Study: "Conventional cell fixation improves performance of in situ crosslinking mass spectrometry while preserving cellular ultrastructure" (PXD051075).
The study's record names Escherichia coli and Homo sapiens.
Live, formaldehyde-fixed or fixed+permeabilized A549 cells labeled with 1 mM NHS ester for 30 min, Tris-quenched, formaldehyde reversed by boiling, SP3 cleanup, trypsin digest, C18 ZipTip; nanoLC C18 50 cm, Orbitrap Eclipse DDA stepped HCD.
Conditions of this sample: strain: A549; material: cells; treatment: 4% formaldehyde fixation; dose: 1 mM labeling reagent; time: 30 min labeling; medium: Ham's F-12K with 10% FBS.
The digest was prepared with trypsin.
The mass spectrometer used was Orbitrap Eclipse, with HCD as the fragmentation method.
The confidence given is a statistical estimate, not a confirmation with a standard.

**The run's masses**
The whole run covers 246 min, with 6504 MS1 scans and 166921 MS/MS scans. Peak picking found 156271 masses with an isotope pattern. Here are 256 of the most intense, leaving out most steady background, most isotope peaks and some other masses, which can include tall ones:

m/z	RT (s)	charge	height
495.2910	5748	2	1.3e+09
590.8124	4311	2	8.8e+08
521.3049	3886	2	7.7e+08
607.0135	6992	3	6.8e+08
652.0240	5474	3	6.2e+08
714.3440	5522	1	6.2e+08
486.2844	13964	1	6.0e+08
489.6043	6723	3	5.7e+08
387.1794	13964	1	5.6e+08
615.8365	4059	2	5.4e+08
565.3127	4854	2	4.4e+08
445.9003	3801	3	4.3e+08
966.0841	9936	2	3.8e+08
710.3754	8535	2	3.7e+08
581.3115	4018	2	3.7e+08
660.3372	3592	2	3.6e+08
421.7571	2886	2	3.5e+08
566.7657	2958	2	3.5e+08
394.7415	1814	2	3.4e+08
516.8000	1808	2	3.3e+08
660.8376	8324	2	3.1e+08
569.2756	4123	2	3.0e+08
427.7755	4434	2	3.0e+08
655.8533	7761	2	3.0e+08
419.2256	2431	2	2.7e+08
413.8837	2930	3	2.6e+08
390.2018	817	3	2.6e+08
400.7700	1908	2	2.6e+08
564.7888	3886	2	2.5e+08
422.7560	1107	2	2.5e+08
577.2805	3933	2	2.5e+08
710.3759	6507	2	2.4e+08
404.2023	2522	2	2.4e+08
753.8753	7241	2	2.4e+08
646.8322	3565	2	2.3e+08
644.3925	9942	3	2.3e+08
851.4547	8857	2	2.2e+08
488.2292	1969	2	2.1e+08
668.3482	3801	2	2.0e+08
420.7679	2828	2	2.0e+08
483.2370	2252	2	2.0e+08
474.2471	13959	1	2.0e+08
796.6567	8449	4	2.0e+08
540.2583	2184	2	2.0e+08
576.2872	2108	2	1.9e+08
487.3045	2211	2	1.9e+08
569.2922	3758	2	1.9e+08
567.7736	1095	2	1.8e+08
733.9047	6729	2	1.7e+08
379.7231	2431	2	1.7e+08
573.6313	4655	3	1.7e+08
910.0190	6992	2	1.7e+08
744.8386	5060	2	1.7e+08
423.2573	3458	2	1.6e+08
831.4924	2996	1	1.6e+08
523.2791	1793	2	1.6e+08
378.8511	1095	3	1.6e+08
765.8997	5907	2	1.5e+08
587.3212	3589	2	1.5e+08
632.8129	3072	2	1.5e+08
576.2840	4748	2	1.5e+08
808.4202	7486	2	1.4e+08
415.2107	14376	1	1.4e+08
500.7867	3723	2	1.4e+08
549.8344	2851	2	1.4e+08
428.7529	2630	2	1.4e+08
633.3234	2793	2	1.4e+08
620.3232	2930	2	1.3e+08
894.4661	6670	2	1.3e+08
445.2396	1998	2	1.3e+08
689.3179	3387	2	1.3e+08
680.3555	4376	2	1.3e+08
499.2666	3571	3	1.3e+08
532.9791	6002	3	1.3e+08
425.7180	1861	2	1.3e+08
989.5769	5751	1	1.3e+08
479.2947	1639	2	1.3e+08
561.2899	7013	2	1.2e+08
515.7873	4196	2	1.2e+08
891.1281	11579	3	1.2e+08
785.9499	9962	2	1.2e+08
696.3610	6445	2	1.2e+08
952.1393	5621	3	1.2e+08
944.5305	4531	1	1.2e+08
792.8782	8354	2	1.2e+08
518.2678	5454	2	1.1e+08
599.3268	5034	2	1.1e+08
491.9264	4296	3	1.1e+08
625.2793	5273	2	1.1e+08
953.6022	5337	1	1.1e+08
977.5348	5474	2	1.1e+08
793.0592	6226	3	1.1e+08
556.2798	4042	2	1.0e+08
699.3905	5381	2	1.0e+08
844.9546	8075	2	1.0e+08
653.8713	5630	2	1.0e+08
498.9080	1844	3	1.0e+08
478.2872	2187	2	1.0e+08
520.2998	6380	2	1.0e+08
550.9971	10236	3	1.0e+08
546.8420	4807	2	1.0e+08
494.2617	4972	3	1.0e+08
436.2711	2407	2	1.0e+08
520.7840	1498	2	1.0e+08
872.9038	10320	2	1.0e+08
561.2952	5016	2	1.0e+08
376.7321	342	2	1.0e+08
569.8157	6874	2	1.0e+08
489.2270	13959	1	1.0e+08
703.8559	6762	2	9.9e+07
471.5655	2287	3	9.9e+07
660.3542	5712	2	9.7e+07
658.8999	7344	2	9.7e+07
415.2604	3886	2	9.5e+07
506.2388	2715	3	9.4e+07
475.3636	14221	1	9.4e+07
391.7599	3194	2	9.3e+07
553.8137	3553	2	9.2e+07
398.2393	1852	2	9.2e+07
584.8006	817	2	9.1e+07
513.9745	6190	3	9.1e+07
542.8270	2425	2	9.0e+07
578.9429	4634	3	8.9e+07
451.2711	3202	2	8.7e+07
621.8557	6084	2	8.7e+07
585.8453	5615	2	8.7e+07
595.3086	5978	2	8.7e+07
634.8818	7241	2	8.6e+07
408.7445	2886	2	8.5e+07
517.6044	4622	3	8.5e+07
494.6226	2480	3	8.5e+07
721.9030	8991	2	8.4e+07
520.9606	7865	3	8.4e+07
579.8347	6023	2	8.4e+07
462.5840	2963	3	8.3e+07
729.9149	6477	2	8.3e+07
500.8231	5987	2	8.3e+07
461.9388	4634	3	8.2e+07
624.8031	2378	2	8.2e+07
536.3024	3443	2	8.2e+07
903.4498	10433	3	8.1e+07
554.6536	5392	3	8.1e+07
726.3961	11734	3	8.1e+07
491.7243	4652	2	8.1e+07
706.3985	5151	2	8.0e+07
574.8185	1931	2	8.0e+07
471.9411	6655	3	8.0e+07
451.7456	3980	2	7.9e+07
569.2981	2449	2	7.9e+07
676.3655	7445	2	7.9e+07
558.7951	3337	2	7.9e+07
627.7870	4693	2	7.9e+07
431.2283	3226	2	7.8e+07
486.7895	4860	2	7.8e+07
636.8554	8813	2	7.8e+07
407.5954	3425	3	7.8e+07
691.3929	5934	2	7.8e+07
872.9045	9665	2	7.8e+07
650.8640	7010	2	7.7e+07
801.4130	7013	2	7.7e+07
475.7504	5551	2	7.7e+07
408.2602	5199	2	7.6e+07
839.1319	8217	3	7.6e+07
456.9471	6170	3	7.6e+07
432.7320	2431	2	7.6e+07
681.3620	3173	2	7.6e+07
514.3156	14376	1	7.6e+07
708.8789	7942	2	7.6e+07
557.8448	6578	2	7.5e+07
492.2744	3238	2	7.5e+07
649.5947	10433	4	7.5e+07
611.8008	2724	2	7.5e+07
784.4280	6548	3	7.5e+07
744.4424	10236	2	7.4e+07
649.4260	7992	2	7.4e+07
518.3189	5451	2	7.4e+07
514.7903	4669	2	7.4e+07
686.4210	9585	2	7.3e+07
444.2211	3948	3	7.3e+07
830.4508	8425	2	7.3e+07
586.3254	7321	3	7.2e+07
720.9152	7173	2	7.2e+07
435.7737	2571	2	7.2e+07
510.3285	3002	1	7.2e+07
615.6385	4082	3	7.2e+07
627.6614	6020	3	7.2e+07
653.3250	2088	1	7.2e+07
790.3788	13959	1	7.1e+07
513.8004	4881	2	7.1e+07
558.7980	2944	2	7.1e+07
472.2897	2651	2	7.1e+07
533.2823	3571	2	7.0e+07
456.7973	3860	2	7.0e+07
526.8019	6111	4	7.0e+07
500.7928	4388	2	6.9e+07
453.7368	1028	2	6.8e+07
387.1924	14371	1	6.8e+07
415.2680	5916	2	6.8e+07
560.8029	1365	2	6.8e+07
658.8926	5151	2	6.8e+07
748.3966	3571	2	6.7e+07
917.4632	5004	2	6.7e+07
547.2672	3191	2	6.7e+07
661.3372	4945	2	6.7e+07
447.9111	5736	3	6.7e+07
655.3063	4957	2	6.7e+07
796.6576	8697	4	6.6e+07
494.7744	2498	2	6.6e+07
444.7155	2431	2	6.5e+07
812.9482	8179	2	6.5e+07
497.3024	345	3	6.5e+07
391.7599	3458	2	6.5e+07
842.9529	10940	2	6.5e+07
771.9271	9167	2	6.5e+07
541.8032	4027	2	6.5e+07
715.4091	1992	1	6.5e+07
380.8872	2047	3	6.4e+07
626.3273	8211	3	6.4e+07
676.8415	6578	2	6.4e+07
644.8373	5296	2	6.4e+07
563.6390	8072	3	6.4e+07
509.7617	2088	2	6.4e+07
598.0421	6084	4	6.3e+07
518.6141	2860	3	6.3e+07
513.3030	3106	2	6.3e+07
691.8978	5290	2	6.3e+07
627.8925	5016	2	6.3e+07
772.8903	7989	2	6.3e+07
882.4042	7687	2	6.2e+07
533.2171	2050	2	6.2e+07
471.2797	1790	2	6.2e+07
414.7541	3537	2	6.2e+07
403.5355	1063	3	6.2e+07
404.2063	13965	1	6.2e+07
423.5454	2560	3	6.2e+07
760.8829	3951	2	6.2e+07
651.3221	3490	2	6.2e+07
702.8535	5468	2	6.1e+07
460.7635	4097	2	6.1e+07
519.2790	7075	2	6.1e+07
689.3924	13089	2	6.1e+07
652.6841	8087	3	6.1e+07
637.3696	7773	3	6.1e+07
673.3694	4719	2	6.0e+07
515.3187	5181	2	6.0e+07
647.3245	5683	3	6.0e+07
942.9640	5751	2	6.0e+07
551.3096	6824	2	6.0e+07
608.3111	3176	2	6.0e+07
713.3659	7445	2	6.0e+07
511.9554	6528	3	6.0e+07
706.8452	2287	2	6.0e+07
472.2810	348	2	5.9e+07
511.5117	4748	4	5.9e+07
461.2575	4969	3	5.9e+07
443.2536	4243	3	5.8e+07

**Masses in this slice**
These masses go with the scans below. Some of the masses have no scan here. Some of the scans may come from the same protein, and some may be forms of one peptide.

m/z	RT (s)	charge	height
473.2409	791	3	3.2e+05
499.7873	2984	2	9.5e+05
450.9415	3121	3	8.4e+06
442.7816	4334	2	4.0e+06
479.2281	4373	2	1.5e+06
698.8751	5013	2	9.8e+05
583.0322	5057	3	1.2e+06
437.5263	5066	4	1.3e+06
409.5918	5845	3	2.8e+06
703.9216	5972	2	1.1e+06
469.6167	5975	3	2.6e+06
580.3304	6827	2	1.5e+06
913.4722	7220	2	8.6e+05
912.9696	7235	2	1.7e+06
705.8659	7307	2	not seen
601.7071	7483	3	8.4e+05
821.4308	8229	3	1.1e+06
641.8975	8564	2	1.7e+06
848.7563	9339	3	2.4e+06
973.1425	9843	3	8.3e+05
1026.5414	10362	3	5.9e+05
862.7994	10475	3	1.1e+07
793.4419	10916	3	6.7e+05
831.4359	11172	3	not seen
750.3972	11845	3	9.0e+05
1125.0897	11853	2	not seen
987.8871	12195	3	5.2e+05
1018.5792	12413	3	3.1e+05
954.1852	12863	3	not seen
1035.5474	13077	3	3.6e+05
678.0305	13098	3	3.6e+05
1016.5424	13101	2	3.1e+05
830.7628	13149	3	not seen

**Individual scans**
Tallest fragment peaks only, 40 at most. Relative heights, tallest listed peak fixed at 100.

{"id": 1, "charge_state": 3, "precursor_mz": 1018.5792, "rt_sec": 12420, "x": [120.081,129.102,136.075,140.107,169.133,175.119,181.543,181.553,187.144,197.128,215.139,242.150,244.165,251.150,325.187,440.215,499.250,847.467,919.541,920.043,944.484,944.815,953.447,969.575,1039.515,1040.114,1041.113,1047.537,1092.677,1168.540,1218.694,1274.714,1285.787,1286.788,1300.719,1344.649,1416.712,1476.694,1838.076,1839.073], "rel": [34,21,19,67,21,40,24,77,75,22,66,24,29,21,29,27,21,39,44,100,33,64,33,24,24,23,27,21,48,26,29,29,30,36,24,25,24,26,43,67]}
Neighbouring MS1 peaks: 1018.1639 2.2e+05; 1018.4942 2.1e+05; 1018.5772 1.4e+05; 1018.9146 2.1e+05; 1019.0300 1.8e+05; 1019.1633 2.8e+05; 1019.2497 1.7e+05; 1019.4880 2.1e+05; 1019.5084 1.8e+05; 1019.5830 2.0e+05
Interpretation: TIIGSFNGALAAVPVQDLGSTVIK(cam)EVLKR (confidence 20%); TIIGSFNGALAAVPVQDLGSTVIKEVLK(cam)R (confidence 15%)
Labelled peaks (top candidate): 920.04 y16++, 187.14 a2, 1839.07 y16, 215.14 b2, 175.12 y1, 1286.79 y11, 120.08 immonium F, 325.19 int(PVQ), 440.22 int(PVQD), 242.15 int(GAL), 969.58 y17++, 197.13 b2-H2O

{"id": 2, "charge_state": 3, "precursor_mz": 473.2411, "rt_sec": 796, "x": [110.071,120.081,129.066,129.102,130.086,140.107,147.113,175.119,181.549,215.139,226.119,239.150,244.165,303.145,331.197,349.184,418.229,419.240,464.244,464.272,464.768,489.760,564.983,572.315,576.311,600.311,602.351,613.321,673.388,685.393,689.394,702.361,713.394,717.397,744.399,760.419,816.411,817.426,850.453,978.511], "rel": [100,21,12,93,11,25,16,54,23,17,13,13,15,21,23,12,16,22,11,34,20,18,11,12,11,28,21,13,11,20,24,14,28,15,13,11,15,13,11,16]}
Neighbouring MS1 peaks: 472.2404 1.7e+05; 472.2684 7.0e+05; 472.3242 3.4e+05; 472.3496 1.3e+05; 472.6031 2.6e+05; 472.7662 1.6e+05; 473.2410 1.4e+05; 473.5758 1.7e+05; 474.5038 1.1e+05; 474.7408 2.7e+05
Interpretation: RPSSTALHQHHF (confidence 90%)
Labelled peaks: 110.07 immonium H, 600.31 b6, 713.39 b7, 120.08 immonium F, 303.15 y2, 489.76 b9++, 978.51 b9, 572.32 a6, 850.45 b8

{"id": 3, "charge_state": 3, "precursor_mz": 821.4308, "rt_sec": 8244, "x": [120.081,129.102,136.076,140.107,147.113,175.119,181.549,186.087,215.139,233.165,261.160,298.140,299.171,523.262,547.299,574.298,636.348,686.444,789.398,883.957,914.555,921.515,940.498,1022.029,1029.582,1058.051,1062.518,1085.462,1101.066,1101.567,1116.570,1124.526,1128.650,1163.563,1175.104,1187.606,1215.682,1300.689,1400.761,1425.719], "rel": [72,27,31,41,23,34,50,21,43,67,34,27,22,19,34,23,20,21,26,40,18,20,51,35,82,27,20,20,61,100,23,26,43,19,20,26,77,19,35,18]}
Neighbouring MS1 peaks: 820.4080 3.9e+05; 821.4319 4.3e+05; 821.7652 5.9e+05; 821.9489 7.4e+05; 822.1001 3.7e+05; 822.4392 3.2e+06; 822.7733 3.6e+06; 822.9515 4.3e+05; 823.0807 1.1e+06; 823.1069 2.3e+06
Interpretation: IFSAYIK(prop)EVEERPAPTPWGSK with an M+1 precursor (confidence 35%)
Labelled peaks: 1101.57 y19++ M+1, 120.08 immonium F, 233.17 a2, 1101.07 y19++, 883.96 y15++, 1022.03 y17++, 261.16 b2, 136.08 immonium Y, 129.10 y1-H2O, 574.30 y5, 147.11 y1

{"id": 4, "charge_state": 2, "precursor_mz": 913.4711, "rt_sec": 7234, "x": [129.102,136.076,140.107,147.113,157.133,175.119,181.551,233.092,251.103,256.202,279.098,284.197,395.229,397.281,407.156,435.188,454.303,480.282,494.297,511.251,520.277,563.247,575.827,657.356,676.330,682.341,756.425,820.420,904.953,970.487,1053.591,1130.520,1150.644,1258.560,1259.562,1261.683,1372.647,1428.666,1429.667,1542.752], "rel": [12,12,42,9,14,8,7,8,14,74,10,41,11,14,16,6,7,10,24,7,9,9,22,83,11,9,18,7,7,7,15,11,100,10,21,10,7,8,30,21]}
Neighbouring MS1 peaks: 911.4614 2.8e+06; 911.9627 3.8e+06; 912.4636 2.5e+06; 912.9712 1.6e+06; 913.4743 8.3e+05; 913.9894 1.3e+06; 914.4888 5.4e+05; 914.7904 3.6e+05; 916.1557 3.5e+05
Interpretation: K(prop)VIGIEC(cam)SSISDYAVK with an M+1 precursor (confidence 40%)
Labelled peaks: 256.20 a2, 284.20 b2, 1429.67 y13 M+1, 1259.56 y11 M+1, 157.13 a1, 397.28 b3, 136.08 immonium Y, 129.10 y1-H2O, 480.28 y4, 1258.56 y11, 682.34 y6, 147.11 y1, 1428.67 y13, 454.30 b4

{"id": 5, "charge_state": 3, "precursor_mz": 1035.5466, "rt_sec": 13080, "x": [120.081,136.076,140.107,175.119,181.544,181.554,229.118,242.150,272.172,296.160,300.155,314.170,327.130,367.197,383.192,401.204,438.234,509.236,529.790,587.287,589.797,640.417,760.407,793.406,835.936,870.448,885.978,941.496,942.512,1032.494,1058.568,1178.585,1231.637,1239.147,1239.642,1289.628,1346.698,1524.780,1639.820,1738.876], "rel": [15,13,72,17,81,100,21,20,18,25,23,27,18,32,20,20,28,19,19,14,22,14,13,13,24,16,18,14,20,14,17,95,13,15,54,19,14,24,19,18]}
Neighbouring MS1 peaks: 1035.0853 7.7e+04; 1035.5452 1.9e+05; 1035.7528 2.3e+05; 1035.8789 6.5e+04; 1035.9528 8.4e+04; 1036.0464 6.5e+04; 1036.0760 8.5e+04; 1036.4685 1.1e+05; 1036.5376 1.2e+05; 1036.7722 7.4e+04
Interpretation: DK(prop)TISSSLAVVDLIDAIQPGC(cam)INYDLVK with an M+1 precursor (confidence 40%)
Labelled peaks: 1178.59 y10, 367.20 y6-H2O++, 314.17 int(VVD), 300.16 b2, 589.80 y10++, 401.20 b3, 383.19 b3-H2O, 1289.63 y11-NH3, 529.79 b10++, 1058.57 b10, 870.45 b8-H2O, 941.50 b9-H2O, 136.08 immonium Y

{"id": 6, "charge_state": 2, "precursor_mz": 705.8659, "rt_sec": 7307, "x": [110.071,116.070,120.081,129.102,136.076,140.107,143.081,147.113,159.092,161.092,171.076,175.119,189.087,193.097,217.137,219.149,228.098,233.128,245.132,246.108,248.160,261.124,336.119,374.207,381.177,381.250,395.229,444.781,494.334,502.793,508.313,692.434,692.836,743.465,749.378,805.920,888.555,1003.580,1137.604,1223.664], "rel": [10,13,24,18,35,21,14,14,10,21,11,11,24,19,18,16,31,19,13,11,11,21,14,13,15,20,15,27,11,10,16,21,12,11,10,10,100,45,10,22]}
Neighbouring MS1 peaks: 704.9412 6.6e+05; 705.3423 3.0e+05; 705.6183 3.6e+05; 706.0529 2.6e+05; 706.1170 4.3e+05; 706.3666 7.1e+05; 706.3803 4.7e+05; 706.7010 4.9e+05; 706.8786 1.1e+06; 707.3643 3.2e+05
Interpretation: IC(cam)DFGFAK(prop)QLR (confidence 35%)
Labelled peaks: 120.08 immonium F, 175.12 y1, 1137.60 y9

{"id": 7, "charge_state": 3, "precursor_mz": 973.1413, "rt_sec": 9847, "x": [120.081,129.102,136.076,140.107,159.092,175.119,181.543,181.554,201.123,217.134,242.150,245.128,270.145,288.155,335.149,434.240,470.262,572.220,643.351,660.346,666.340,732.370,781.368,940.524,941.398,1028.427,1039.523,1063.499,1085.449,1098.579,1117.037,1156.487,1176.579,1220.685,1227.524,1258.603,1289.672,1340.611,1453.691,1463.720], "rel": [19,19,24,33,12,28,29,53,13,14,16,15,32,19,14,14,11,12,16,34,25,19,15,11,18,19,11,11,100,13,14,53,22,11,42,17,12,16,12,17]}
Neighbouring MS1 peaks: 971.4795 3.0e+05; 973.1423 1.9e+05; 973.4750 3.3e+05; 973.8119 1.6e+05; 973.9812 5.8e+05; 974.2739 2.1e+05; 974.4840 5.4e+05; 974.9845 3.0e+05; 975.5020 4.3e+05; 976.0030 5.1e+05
Interpretation: STVLSLDWHPNNVLLAAGSC(cam)DFK(prop)C(cam)R with an M+1 precursor (confidence 90%)
Labelled peaks: 1085.45 y8, 1156.49 y9, 1227.52 y10, 270.15 b3-H2O, 175.12 y1, 666.34 y4, 120.08 immonium F, 732.37 b13++, 288.16 b3, 1028.43 y7, 941.40 y6, 1463.72 b13, 1258.60 y21++, 1340.61 y11, 781.37 y5, 1117.04 b21-H2O++, 335.15 y2, 201.12 int(TV), 1453.69 y12, 159.09 immonium W, 1039.52 b9, 470.26 b5-H2O

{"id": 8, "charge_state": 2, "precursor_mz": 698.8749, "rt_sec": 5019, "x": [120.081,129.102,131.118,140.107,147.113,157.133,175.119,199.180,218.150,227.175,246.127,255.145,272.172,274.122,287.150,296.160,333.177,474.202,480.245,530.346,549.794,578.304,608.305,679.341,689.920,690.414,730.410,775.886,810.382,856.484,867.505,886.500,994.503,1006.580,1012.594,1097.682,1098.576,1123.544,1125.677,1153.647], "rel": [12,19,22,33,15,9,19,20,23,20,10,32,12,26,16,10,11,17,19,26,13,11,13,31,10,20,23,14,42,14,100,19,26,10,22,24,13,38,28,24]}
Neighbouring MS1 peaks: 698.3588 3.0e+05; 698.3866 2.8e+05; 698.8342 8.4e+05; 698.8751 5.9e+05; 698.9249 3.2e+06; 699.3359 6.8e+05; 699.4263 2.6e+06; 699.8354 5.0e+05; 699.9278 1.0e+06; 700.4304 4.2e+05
Interpretation: LGAGPDGVEEIK(prop)R (confidence 35%)
Labelled peaks: 730.41 y5, 175.12 y1, 886.50 y7, 549.79 y9++, 1098.58 y9, 578.30 y10++

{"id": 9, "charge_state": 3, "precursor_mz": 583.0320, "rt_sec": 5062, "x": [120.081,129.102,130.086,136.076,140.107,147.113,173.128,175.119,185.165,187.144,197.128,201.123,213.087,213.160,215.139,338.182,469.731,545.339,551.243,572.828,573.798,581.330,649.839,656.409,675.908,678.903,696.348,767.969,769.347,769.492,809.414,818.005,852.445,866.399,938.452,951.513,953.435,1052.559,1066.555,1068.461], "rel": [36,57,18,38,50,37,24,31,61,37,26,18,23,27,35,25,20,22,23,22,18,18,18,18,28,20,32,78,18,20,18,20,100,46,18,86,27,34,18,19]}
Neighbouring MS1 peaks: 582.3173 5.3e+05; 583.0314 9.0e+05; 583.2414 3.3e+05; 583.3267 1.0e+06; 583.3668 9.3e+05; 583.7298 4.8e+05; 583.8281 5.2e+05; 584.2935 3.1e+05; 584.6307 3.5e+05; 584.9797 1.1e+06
Interpretation: IVK(prop)ANKLDHVVTIIK (confidence 40%)
Labelled peaks: 767.97 y13++, 185.17 a2, 129.10 y1-H2O, 147.11 y1, 187.14 y3++, 675.91 y12++, 213.16 b2, 545.34 y14+++, 678.90 b12-H2O++, 130.09 y1-NH3

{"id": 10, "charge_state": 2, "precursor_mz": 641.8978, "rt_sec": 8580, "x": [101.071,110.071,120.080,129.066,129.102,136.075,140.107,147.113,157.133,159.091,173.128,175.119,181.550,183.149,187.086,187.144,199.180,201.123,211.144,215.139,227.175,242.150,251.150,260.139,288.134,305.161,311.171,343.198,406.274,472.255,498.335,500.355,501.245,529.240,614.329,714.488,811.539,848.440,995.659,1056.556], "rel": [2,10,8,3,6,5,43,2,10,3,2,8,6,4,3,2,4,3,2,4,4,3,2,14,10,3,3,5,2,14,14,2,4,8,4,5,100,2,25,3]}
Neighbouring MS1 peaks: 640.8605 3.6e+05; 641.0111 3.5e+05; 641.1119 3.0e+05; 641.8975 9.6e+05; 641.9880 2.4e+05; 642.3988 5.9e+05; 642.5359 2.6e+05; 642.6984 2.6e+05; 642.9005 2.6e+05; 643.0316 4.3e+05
Interpretation: TWK(prop)PTLVILR (confidence 90%)
Labelled peaks: 811.54 y7, 995.66 y8, 260.14 a2, 472.26 b3, 498.34 y8++, 288.13 b2, 175.12 y1, 714.49 y6, 199.18 int(IL-CO), 227.18 int(IL), 215.14 int(TL), 159.09 immonium W, 187.14 int(TL-CO), 500.36 y4, 406.27 y7++

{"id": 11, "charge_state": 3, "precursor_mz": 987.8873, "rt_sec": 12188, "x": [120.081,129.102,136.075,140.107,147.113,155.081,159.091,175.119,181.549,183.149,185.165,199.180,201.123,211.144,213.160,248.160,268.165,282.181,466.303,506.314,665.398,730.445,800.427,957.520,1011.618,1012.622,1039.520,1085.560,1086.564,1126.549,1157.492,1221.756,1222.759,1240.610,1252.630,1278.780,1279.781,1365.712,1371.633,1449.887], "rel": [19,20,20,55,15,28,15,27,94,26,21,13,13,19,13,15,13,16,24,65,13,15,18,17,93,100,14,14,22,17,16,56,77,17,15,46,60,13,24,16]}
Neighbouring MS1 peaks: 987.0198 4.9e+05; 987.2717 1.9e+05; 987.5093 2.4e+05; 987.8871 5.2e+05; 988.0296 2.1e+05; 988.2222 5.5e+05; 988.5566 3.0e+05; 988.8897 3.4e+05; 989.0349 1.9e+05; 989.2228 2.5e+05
Interpretation: IVSWSQVGVEPSIMGIGPIPAIK(prop)QAVTK (confidence 35%)
Labelled peaks: 1012.62 y9 M+1, 1011.62 y9, 1222.76 y11 M+1, 506.31 y9++, 1279.78 y12 M+1, 1221.76 y11, 1278.78 y12, 466.30 int(PAIK(prop)), 185.17 a2, 129.10 y1-H2O, 800.43 b7, 282.18 b3-H2O, 1252.63 b12-NH3, 730.45 y6, 147.11 y1, 248.16 y2, 159.09 immonium W, 1085.56 b10, 201.12 y4-NH3++, 213.16 b2, 665.40 int(PAIK(prop)QA), 1365.71 b13-NH3, 268.17 int(IGP)

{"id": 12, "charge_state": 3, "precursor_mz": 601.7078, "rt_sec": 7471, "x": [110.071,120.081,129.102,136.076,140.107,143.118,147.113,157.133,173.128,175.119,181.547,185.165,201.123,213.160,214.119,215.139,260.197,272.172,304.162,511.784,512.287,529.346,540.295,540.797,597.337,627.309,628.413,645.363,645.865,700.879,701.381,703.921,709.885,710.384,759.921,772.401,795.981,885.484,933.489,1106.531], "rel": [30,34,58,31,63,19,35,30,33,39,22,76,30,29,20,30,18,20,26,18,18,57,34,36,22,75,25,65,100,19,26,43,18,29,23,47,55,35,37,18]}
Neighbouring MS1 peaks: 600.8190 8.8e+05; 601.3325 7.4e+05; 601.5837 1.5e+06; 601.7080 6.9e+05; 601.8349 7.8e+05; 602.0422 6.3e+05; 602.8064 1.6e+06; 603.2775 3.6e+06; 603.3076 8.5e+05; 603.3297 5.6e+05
Interpretation: IVK(prop)ANK(prop)LDHVVTIIK (confidence 40%)
Labelled peaks: 185.17 a2, 129.10 y1-H2O, 795.98 y13++, 703.92 y12++, 147.11 y1, 110.07 immonium H, 213.16 b2, 260.20 y2

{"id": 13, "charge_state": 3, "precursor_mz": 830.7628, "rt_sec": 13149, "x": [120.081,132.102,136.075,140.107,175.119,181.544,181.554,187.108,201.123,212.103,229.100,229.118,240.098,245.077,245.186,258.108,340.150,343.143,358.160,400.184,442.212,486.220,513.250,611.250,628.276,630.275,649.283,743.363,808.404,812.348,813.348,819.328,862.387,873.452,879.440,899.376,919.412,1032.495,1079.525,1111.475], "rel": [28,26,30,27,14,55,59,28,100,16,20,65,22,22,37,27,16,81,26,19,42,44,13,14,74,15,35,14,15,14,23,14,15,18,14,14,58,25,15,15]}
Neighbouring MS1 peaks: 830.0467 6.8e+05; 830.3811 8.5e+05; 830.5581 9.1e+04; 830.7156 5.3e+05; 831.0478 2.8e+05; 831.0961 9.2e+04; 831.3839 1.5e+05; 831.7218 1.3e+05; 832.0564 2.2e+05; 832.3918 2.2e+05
Interpretation: DVTEALILQLFSQIGPC(cam)KNC(cam)K(prop) (confidence 40%)
Labelled peaks: 919.41 y7, 187.11 a2, 120.08 immonium F, 1032.50 y8, 862.39 y6

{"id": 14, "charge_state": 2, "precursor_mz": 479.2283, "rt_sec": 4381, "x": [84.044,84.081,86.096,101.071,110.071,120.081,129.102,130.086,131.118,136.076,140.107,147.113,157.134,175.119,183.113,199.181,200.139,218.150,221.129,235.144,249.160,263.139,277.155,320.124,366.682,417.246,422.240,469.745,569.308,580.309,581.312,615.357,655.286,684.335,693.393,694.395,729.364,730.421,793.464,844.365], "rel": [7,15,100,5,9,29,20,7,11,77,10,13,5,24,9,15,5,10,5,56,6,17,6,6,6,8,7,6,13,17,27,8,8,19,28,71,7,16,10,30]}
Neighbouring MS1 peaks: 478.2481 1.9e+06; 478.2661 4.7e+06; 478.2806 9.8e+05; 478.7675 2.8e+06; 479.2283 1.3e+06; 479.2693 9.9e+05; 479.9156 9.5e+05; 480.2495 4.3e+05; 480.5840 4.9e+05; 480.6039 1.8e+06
Interpretation: IC(cam)DFGFAK (confidence 98%)
Labelled peaks: 86.10 immonium L/I, 844.37 y7, 120.08 immonium F, 129.10 y1-H2O, 684.34 y6, 84.08 immonium K-NH3, 569.31 y5, 147.11 y1, 218.15 y2, 422.24 y4, 130.09 y1-NH3, 320.12 int(DFG), 200.14 y2-H2O

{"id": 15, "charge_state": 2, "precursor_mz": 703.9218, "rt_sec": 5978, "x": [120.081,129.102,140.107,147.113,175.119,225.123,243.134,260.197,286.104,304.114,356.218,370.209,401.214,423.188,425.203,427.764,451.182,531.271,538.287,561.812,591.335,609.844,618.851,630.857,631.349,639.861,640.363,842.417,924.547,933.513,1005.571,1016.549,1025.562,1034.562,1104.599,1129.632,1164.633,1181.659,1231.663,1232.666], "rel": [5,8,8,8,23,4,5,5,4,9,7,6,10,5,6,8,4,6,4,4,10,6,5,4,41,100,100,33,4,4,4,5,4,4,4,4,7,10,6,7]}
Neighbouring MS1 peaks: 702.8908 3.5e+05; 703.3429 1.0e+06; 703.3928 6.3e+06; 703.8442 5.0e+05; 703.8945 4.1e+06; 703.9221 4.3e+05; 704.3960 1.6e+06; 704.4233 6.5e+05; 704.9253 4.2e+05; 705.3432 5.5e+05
Interpretation: ANK(prop)LDHVVTIIK (confidence 35%)
Labelled peaks: 147.11 y1, 129.10 y1-H2O, 370.21 b3, 260.20 y2, 1016.55 b9-H2O, 924.55 y8, 1129.63 b10-H2O, 1034.56 b9, 933.51 b8

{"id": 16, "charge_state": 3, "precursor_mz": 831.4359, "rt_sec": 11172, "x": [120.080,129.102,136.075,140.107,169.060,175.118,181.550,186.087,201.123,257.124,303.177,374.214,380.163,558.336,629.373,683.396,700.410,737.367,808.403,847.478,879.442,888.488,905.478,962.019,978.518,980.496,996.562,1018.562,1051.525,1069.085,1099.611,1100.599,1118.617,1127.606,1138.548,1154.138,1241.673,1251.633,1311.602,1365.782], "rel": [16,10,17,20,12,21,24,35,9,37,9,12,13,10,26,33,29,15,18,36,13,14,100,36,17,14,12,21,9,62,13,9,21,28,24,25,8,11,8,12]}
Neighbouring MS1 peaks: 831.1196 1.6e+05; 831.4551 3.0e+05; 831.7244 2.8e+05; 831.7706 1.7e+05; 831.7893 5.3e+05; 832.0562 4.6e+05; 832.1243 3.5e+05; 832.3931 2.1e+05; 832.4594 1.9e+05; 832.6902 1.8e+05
Interpretation: DKVVLDVGSGTGILC(cam)MFAAK(prop)AGAR (confidence 40%)
Labelled peaks: 847.48 y8, 700.41 y7, 629.37 y6, 1138.55 y10, 175.12 y1, 978.52 y9, 120.08 immonium F, 374.21 y4, 1251.63 y11, 558.34 y5, 303.18 y3, 1241.67 b13

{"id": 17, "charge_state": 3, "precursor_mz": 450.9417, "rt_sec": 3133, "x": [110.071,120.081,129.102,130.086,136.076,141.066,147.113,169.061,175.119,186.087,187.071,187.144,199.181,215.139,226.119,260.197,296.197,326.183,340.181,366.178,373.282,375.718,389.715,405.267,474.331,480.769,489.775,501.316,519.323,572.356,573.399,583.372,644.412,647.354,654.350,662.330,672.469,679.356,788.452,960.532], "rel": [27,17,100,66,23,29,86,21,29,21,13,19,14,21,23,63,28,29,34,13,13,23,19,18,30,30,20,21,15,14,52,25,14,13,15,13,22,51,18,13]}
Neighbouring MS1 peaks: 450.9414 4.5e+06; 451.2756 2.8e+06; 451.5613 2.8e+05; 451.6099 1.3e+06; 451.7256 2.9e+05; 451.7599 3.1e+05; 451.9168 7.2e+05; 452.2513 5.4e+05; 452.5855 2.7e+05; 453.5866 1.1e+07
Interpretation: ANKLDHVVTIIK (confidence 99%)
Labelled peaks: 129.10 y1-H2O, 147.11 y1, 130.09 y1-NH3, 260.20 y2, 573.40 y5, 679.36 b6, 340.18 b6++, 474.33 y4, 480.77 b9-H2O++, 110.07 immonium H, 583.37 y10++, 672.47 y6, 215.14 int(TI), 169.06 b2-NH3, 186.09 b2, 489.78 b9++, 187.14 y3++, 389.72 b7++, 405.27 y7++, 519.32 y9++, 366.18 int(LDH), 373.28 y3, 960.53 b9-H2O, 662.33 b6-NH3

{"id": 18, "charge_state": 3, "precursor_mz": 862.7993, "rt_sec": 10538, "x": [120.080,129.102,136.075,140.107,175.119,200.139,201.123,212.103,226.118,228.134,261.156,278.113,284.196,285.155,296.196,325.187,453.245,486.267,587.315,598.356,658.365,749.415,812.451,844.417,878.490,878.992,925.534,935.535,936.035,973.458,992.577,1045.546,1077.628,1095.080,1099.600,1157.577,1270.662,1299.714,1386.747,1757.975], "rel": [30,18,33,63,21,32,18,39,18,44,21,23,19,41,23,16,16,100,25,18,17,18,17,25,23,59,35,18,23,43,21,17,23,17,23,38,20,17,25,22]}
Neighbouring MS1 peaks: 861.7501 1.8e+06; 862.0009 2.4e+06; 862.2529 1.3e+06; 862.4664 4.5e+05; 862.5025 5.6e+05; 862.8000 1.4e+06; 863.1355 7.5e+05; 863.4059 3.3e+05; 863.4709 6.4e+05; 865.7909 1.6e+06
Interpretation: NLGIVSVTSTDISSLYAK(prop)AQHVAR (confidence 35%)
Labelled peaks: 228.13 b2, 285.16 b3, 136.08 immonium Y, 200.14 a2, 1386.75 y12, 1099.60 y9, 175.12 y1, 284.20 int(LGI), 1299.71 y11, 1095.08 y20++, 1045.55 y19++

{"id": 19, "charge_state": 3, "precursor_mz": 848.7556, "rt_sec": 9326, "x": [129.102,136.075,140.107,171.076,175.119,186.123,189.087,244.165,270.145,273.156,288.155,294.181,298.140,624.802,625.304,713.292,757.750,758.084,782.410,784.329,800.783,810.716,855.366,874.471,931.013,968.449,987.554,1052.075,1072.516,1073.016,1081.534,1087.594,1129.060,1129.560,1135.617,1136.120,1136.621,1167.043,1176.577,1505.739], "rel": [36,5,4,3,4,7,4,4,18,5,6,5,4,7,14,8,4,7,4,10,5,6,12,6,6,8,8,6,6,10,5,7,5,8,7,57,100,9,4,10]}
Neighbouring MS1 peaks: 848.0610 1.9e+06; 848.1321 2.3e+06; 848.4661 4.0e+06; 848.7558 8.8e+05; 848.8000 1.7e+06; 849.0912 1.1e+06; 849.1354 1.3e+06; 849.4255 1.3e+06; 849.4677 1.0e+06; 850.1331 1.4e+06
Interpretation: STVLSLDWHPNNVLLAAGSC(cam)DFK (confidence 90%)
Labelled peaks: 129.10 y1-H2O, 270.15 b3-H2O, 855.37 y8, 1505.74 y14, 1073.02 y19++ M+1, 784.33 y7, 1129.56 y20++ M+1, 968.45 y9, 713.29 y6, 1072.52 y19++, 288.16 b3, 1081.53 y10, 294.18 y2, 1129.06 y20++, 189.09 b2, 171.08 b2-H2O

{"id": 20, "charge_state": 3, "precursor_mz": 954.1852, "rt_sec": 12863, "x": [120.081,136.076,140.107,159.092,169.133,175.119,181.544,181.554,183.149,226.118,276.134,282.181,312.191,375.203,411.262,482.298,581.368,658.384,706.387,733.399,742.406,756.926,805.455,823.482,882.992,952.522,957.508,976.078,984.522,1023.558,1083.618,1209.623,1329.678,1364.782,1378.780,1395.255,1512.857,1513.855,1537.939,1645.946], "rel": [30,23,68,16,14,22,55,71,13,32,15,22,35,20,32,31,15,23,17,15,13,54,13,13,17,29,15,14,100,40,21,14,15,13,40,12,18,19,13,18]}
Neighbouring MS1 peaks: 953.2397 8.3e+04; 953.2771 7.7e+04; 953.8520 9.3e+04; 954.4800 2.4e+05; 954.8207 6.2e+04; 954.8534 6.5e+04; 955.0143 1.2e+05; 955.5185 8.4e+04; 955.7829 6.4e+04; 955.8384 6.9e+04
Interpretation: QFVTPADVVSGNPK(prop)LNLAFVANLFNK with an M+1 precursor (confidence 40%)
Labelled peaks: 1023.56 y9, 120.08 immonium F, 952.52 y8, 375.20 b3, 706.39 y6, 276.13 b2, 957.51 b9, 805.46 y7

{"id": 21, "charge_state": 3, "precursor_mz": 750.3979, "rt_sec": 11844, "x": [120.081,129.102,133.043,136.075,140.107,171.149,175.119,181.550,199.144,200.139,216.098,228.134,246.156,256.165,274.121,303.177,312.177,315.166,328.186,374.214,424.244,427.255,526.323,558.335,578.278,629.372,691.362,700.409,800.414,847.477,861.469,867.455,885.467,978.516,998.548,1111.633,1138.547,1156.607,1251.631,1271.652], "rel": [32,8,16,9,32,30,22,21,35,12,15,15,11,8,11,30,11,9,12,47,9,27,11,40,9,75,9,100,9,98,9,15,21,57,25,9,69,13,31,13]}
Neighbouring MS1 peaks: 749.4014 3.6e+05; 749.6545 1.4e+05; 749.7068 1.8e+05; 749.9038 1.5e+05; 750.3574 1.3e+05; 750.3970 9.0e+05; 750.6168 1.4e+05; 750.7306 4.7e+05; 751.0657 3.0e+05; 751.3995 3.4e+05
Interpretation: VVLDVGSGTGILC(cam)MFAAK(prop)AGAR (confidence 90%)
Labelled peaks: 700.41 y7, 847.48 y8, 629.37 y6, 1138.55 y10, 978.52 y9, 374.21 y4, 558.34 y5, 199.14 b2, 120.08 immonium F, 1251.63 y11, 171.15 a2, 303.18 y3, 427.26 b4, 998.55 b11, 175.12 y1, 885.47 b10, 133.04 immonium C(cam), 867.46 b10-H2O, 216.10 int(GTG), 328.19 int(VLD), 526.32 b5, 274.12 int(LC(cam)), 246.16 y2, 1111.63 b12, 424.24 y8++, 256.17 int(AK(prop))

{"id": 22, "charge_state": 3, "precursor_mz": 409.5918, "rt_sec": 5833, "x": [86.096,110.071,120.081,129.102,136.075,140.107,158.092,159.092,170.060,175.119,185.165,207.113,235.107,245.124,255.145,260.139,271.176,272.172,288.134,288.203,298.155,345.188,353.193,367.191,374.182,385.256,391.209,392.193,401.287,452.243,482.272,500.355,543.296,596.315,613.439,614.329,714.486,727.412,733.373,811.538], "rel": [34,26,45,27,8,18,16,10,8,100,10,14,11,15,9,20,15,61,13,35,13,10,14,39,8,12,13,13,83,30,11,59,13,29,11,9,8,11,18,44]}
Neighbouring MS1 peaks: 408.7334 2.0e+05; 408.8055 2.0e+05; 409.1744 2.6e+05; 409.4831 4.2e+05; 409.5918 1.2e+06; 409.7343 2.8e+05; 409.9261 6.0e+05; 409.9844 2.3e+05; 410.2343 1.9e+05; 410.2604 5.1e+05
Against scan 10, the neutral mass is about 56.03 Da lighter. The peaks in common include scan 10's b2, y1, y4, y6 and y7.
Interpretation: TWKPTLVILR (confidence 99%)
Labelled peaks: 175.12 y1, 401.29 y3, 500.36 y4, 811.54 y7, 288.20 y2, 86.10 immonium L/I, 596.32 b5-H2O, 260.14 a2, 158.09 y1-NH3, 271.18 y2-NH3, 288.13 b2, 613.44 y5, 727.41 b6, 159.09 immonium W, 614.33 b5, 714.49 y6

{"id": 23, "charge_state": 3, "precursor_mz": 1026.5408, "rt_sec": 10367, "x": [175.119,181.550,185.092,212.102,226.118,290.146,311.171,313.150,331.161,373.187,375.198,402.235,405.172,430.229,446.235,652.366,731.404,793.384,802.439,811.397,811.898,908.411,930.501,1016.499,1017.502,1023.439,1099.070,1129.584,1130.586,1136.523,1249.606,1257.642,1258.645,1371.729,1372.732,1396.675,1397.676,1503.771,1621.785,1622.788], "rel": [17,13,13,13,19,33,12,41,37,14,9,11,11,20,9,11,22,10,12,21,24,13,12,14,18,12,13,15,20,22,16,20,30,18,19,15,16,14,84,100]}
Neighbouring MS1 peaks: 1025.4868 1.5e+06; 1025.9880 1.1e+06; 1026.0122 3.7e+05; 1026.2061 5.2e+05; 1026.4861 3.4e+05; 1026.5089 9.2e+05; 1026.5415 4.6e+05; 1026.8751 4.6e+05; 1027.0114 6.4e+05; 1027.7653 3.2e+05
Interpretation: IDPNVLLDPADEKLLEEEIQAPTSSK(prop)R with an M+1 precursor (confidence 40%)
Labelled peaks: 731.40 y6, 175.12 y1, 1129.58 b20-NH3++, 1099.07 y19++, 930.50 y8, 802.44 y7, 652.37 b6

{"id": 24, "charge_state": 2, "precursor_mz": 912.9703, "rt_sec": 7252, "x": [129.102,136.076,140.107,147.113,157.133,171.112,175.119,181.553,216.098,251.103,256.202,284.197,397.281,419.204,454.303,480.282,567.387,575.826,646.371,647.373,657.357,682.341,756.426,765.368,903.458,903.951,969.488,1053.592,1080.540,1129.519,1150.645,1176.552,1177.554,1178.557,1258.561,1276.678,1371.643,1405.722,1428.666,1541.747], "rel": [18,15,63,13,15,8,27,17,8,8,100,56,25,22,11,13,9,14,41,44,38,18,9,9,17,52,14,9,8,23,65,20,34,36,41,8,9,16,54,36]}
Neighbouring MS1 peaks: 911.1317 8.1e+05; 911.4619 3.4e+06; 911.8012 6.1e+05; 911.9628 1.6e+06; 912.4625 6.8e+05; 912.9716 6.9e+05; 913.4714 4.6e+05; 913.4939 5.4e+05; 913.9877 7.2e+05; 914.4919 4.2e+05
Interpretation: K(prop)VIGIEC(cam)SSISDYAVK (confidence 90%)
Labelled peaks: 256.20 a2, 284.20 b2, 1428.67 y13, 1258.56 y11, 1541.75 y14, 397.28 b3, 1129.52 y10, 129.10 y1-H2O, 682.34 y6, 157.13 a1, 136.08 immonium Y, 969.49 y9, 480.28 y4, 147.11 y1, 454.30 b4, 567.39 b5, 1371.64 y12, 171.11 int(IG)

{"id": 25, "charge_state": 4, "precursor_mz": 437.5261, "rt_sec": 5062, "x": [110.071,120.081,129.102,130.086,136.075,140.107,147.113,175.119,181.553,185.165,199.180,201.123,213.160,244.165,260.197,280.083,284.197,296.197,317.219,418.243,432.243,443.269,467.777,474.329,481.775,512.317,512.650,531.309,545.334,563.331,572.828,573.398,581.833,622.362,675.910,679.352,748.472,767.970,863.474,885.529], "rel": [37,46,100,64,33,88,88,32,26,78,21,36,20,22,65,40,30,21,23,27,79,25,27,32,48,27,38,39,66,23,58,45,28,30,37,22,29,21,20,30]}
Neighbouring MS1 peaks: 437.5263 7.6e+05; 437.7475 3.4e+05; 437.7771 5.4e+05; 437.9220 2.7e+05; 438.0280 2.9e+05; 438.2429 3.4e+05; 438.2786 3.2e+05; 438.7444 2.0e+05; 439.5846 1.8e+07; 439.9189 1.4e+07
Against scan 17, the neutral mass is about 396.27 Da heavier. Recurring here: that scan's y1, y2, y4 and y5.
Interpretation: IVK(prop)ANKLDHVVTIIK (confidence 85%); IVKANK(prop)LDHVVTIIK (confidence 5%)
Labelled peaks (top candidate): 129.10 y1-H2O, 147.11 y1, 185.17 a2, 545.33 y14+++, 260.20 y2, 130.09 y1-NH3, 573.40 y5, 512.65 y13+++ M+1, 110.07 immonium H, 675.91 y12++, 474.33 y4, 512.32 y13+++, 767.97 y13++, 213.16 b2

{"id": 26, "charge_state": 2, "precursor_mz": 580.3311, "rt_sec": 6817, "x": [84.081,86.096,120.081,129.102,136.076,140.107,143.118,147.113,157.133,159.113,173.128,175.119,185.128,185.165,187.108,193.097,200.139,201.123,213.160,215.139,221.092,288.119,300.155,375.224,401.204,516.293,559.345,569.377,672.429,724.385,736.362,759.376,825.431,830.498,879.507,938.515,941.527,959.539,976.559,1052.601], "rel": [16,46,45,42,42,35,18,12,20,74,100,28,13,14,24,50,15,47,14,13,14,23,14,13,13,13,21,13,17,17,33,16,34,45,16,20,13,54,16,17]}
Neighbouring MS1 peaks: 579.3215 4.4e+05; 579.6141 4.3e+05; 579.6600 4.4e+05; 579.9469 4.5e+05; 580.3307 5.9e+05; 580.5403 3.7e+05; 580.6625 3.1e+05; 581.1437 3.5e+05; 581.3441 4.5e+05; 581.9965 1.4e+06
Interpretation: SLESALK(prop)DLK (confidence 90%)
Labelled peaks: 173.13 a2, 959.54 y8, 201.12 b2, 86.10 immonium L/I, 830.50 y7, 129.10 y1-H2O, 288.12 int(ESA), 559.35 y4, 672.43 y5, 84.08 immonium K-NH3, 941.53 y8-H2O, 375.22 y3, 401.20 int(LESA), 147.11 y1

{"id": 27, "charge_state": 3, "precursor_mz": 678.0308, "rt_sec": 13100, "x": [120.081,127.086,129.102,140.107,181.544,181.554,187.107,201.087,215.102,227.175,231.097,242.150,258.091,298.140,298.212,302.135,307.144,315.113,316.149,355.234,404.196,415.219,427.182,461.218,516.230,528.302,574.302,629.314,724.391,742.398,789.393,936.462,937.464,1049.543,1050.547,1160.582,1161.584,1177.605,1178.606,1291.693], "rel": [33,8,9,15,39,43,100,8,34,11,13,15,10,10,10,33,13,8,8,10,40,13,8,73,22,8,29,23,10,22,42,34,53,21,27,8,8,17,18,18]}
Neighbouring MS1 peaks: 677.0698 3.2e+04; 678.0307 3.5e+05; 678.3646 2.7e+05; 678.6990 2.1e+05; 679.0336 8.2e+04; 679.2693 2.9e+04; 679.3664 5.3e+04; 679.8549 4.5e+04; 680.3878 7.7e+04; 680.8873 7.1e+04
Interpretation: DVTEALILQLFSQIGPC(cam)K (confidence 99%)
Labelled peaks: 187.11 a2, 461.22 y4, 789.39 y7, 404.20 y3, 215.10 b2, 936.46 y8, 302.14 int(TEA), 120.08 immonium F, 574.30 y5, 1050.55 y9 M+1, 629.31 b6, 516.23 b5, 742.40 b7, 1049.54 y9, 1178.61 y10 M+1, 1177.61 y10, 242.15 int(LQ), 415.22 int(TEAL), 307.14 y2, 231.10 int(TE), 227.18 int(LI), 355.23 int(ILQ), 298.14 b3-H2O, 724.39 b7-H2O, 258.09 int(PC(cam)), 298.21 int(ALI), 129.10 y1-H2O, 427.18 b4-H2O, 315.11 int(GPC(cam)), 316.15 b3, 1161.58 y10-NH3 M+1, 201.09 int(EA), 1160.58 y10-NH3

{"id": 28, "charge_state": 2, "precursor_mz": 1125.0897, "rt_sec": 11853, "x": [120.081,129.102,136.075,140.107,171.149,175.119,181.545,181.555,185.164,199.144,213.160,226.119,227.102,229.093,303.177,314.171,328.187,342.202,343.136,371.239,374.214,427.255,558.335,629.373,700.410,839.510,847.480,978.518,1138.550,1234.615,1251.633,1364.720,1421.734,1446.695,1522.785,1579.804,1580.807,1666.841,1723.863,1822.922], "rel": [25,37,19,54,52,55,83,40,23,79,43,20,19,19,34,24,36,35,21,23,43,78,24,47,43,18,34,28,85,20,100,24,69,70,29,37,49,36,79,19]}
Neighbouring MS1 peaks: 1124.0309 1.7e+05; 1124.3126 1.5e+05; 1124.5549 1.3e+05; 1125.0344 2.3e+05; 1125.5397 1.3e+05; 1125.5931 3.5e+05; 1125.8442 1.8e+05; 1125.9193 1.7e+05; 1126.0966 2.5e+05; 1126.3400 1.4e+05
Same neutral mass as scan 21, at another charge and at about the same time. Recurring here: that scan's y4, y5, y6, y7, y8, y9, y10 and y11.
Interpretation: VVLDVGSGTGILC(cam)MFAAK(prop)AGAR (confidence 90%)
Labelled peaks: 1251.63 y11, 1138.55 y10, 1723.86 y17, 199.14 b2, 427.26 b4, 1421.73 y13, 175.12 y1, 171.15 a2, 1580.81 y15 M+1, 629.37 y6, 374.21 y4, 213.16 int(VL), 700.41 y7, 1579.80 y15, 328.19 int(VLD), 1666.84 y16, 847.48 y8, 303.18 y3, 1522.79 y14, 978.52 y9, 120.08 immonium F, 558.34 y5, 1364.72 y12, 185.16 int(VL-CO), 1234.62 y11-NH3, 1822.92 y18

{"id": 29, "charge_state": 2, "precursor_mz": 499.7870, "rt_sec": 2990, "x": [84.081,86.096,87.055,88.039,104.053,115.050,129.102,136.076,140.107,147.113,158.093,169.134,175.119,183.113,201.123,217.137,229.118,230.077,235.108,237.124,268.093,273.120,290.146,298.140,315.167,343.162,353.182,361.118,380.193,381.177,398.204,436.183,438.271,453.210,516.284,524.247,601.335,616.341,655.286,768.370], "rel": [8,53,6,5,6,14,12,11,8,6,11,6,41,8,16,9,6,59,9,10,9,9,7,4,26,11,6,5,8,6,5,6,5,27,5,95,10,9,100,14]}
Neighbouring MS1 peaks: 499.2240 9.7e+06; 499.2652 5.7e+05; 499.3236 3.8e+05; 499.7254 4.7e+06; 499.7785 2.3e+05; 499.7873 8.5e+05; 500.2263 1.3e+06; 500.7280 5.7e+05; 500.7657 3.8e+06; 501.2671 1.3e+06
Interpretation: VNK(prop)PPYPK (confidence 25%)
Labelled peaks: 129.10 y1-H2O, 136.08 immonium Y, 601.34 y5, 84.08 immonium K-NH3, 147.11 y1, 87.06 immonium N

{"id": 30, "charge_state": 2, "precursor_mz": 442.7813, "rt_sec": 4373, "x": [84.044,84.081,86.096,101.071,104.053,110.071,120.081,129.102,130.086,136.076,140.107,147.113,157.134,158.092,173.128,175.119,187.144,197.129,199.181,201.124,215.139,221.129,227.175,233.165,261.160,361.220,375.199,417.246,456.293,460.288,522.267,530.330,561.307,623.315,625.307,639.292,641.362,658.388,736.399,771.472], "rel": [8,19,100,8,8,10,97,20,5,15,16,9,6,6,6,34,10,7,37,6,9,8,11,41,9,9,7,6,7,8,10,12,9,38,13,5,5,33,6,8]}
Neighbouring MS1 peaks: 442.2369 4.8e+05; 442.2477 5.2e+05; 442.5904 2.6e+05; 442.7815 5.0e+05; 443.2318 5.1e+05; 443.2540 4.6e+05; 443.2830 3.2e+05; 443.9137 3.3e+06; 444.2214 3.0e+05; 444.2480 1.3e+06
Interpretation: LLQIIER (confidence 90%)
Labelled peaks: 86.10 immonium L/I, 199.18 a2, 175.12 y1, 658.39 y5, 530.33 y4, 227.18 b2, 84.04 immonium E-H2O, 771.47 y6, 101.07 immonium Q, 417.25 y3, 158.09 y1-NH3, 641.36 y5-NH3

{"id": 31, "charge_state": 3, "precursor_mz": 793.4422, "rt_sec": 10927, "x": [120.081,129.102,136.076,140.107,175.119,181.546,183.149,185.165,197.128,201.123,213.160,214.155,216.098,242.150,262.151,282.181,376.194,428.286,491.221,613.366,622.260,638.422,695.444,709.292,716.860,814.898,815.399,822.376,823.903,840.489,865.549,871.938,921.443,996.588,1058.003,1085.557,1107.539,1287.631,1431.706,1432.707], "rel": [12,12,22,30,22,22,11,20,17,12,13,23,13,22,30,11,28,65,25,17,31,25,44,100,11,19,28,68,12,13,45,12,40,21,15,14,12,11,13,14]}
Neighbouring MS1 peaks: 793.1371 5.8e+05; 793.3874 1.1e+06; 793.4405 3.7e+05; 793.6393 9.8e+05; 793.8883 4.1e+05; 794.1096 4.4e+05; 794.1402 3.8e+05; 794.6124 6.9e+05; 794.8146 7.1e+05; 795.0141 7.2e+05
Interpretation: IVSWSQVGVEPSIMGIGPIPAIK (confidence 90%)
Labelled peaks: 428.29 y4, 865.55 y9, 695.44 y7, 638.42 y6, 996.59 y10, 185.17 a2, 1085.56 b10, 213.16 b2, 129.10 y1-H2O, 282.18 b3-H2O
Probably co-isolated: QLYEEEIRELQSQISDTSVVLSMDNSR/4 at m/z 793.14, with 175.12 y1, 242.15 b2, 262.15 y2, 376.19 y3, 491.22 y4, 622.26 y5, 709.29 y6, 822.38 y7, 921.44 y8, 1107.54 y10, 1431.71 b11

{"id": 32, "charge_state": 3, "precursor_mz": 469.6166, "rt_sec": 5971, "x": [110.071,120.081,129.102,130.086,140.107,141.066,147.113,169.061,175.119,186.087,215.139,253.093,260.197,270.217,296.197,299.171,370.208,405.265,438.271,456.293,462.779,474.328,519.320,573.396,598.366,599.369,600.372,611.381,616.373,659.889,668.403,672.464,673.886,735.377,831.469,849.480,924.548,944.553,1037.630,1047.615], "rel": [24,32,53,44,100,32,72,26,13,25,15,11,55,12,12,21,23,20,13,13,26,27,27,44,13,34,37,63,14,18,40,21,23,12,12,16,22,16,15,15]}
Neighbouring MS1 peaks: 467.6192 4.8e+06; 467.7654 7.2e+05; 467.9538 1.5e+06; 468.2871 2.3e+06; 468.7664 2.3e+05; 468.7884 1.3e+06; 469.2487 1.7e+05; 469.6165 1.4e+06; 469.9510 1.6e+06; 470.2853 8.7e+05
Compared with scan 17, the neutral mass is about 56.02 Da heavier. The peaks in common include that scan's b2, y1, y2, y4, y5, y6, y7++ and y9++. Moved by the same mass, divided by the ion's charge: scan 17's b6 to 735.38, y10++ to 611.38.
Interpretation: ANK(prop)LDHVVTIIK (confidence 90%)
Labelled peaks: 147.11 y1, 611.38 y10++, 260.20 y2, 129.10 y1-H2O, 573.40 y5, 130.09 y1-NH3, 668.40 y11++, 519.32 y9++, 474.33 y4, 462.78 y8++, 169.06 b2-NH3, 186.09 b2, 110.07 immonium H, 370.21 b3, 924.55 y8, 672.46 y6, 299.17 int(NK(prop)), 405.27 y7++, 659.89 y11-NH3++, 1037.63 y9, 215.14 int(TI), 735.38 b6, 253.09 int(DH)

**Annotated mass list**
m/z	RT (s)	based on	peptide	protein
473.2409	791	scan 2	RPSSTALHQHHF	LIMD1
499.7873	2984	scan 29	VNK(prop)PPYPK (only a guess)	PLS3 (or a close relative), if the peptide is right
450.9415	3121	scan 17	ANKLDHVVTIIK	PRMT1
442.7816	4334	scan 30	LLQIIER	-
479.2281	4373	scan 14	IC(cam)DFGFAK	RPS6KA3 (or a close relative)
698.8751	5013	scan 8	LGAGPDGVEEIK(prop)R (only a guess)	RPS6KA3, if the peptide is right
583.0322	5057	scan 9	IVK(prop)ANKLDHVVTIIK (only a guess)	PRMT1, if the peptide is right
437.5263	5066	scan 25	IVK(prop)ANKLDHVVTIIK (site uncertain)	PRMT1
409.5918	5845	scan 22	TWKPTLVILR	ARPC1B
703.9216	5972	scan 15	ANK(prop)LDHVVTIIK (only a guess)	PRMT1, if the peptide is right
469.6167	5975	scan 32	ANK(prop)LDHVVTIIK	PRMT1
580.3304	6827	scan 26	SLESALK(prop)DLK	ARPC1B
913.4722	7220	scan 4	K(prop)VIGIEC(cam)SSISDYAVK with an M+1 precursor (only a guess)	PRMT1, if the peptide is right
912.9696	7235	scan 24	K(prop)VIGIEC(cam)SSISDYAVK	PRMT1
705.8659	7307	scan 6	IC(cam)DFGFAK(prop)QLR (only a guess)	RPS6KA3 (or a close relative), if the peptide is right
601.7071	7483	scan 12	IVK(prop)ANK(prop)LDHVVTIIK (only a guess)	PRMT1, if the peptide is right
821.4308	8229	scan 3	IFSAYIK(prop)EVEERPAPTPWGSK with an M+1 precursor (only a guess)	ARPC1B, if the peptide is right
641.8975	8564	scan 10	TWK(prop)PTLVILR	ARPC1B
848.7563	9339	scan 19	STVLSLDWHPNNVLLAAGSC(cam)DFK	ARPC1B (or a close relative)
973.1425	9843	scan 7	STVLSLDWHPNNVLLAAGSC(cam)DFK(prop)C(cam)R with an M+1 precursor	ARPC1B (or a close relative)
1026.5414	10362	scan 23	IDPNVLLDPADEKLLEEEIQAPTSSK(prop)R with an M+1 precursor (only a guess)	PAF1, if the peptide is right
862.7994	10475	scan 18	NLGIVSVTSTDISSLYAK(prop)AQHVAR (only a guess)	TRMT1L, if the peptide is right
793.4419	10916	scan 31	IVSWSQVGVEPSIMGIGPIPAIK	ACAT2
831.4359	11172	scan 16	DKVVLDVGSGTGILC(cam)MFAAK(prop)AGAR (only a guess)	PRMT1, if the peptide is right
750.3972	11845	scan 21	VVLDVGSGTGILC(cam)MFAAK(prop)AGAR	PRMT1
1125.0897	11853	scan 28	VVLDVGSGTGILC(cam)MFAAK(prop)AGAR	PRMT1
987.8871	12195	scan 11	IVSWSQVGVEPSIMGIGPIPAIK(prop)QAVTK (only a guess)	ACAT2, if the peptide is right
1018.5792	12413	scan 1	TIIGSFNGALAAVPVQDLGSTVIK(cam)EVLKR (only a guess)	ACAT2, if the peptide is right
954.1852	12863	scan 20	QFVTPADVVSGNPK(prop)LNLAFVANLFNK with an M+1 precursor (only a guess)	PLS3, if the peptide is right
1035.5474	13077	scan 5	DK(prop)TISSSLAVVDLIDAIQPGC(cam)INYDLVK with an M+1 precursor (only a guess)	PLS3, if the peptide is right
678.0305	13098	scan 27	DVTEALILQLFSQIGPC(cam)K	TIA1
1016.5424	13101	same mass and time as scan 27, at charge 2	DVTEALILQLFSQIGPC(cam)K	TIA1
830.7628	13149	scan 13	DVTEALILQLFSQIGPC(cam)KNC(cam)K(prop) (only a guess)	TIA1, if the peptide is right

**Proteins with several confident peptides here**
- Scans 7, 10, 19, 22 and 26: 4 peptides of Actin-related protein 2/3 complex subunit 1B (ARPC1B, O15143). These scans cover residues 85-94, 143-167 and 361-370 of its 372 residues. 2 of the peptides could also come from a close relative. Scan 3 may belong here too.
- Scans 17, 21, 24, 25, 28 and 32: 4 peptides of Protein arginine N-methyltransferase 1 (PRMT1, Q99873). These scans cover residues 91-143 of its 371 residues. Scans 4, 9, 12, 15 and 16 may belong here too.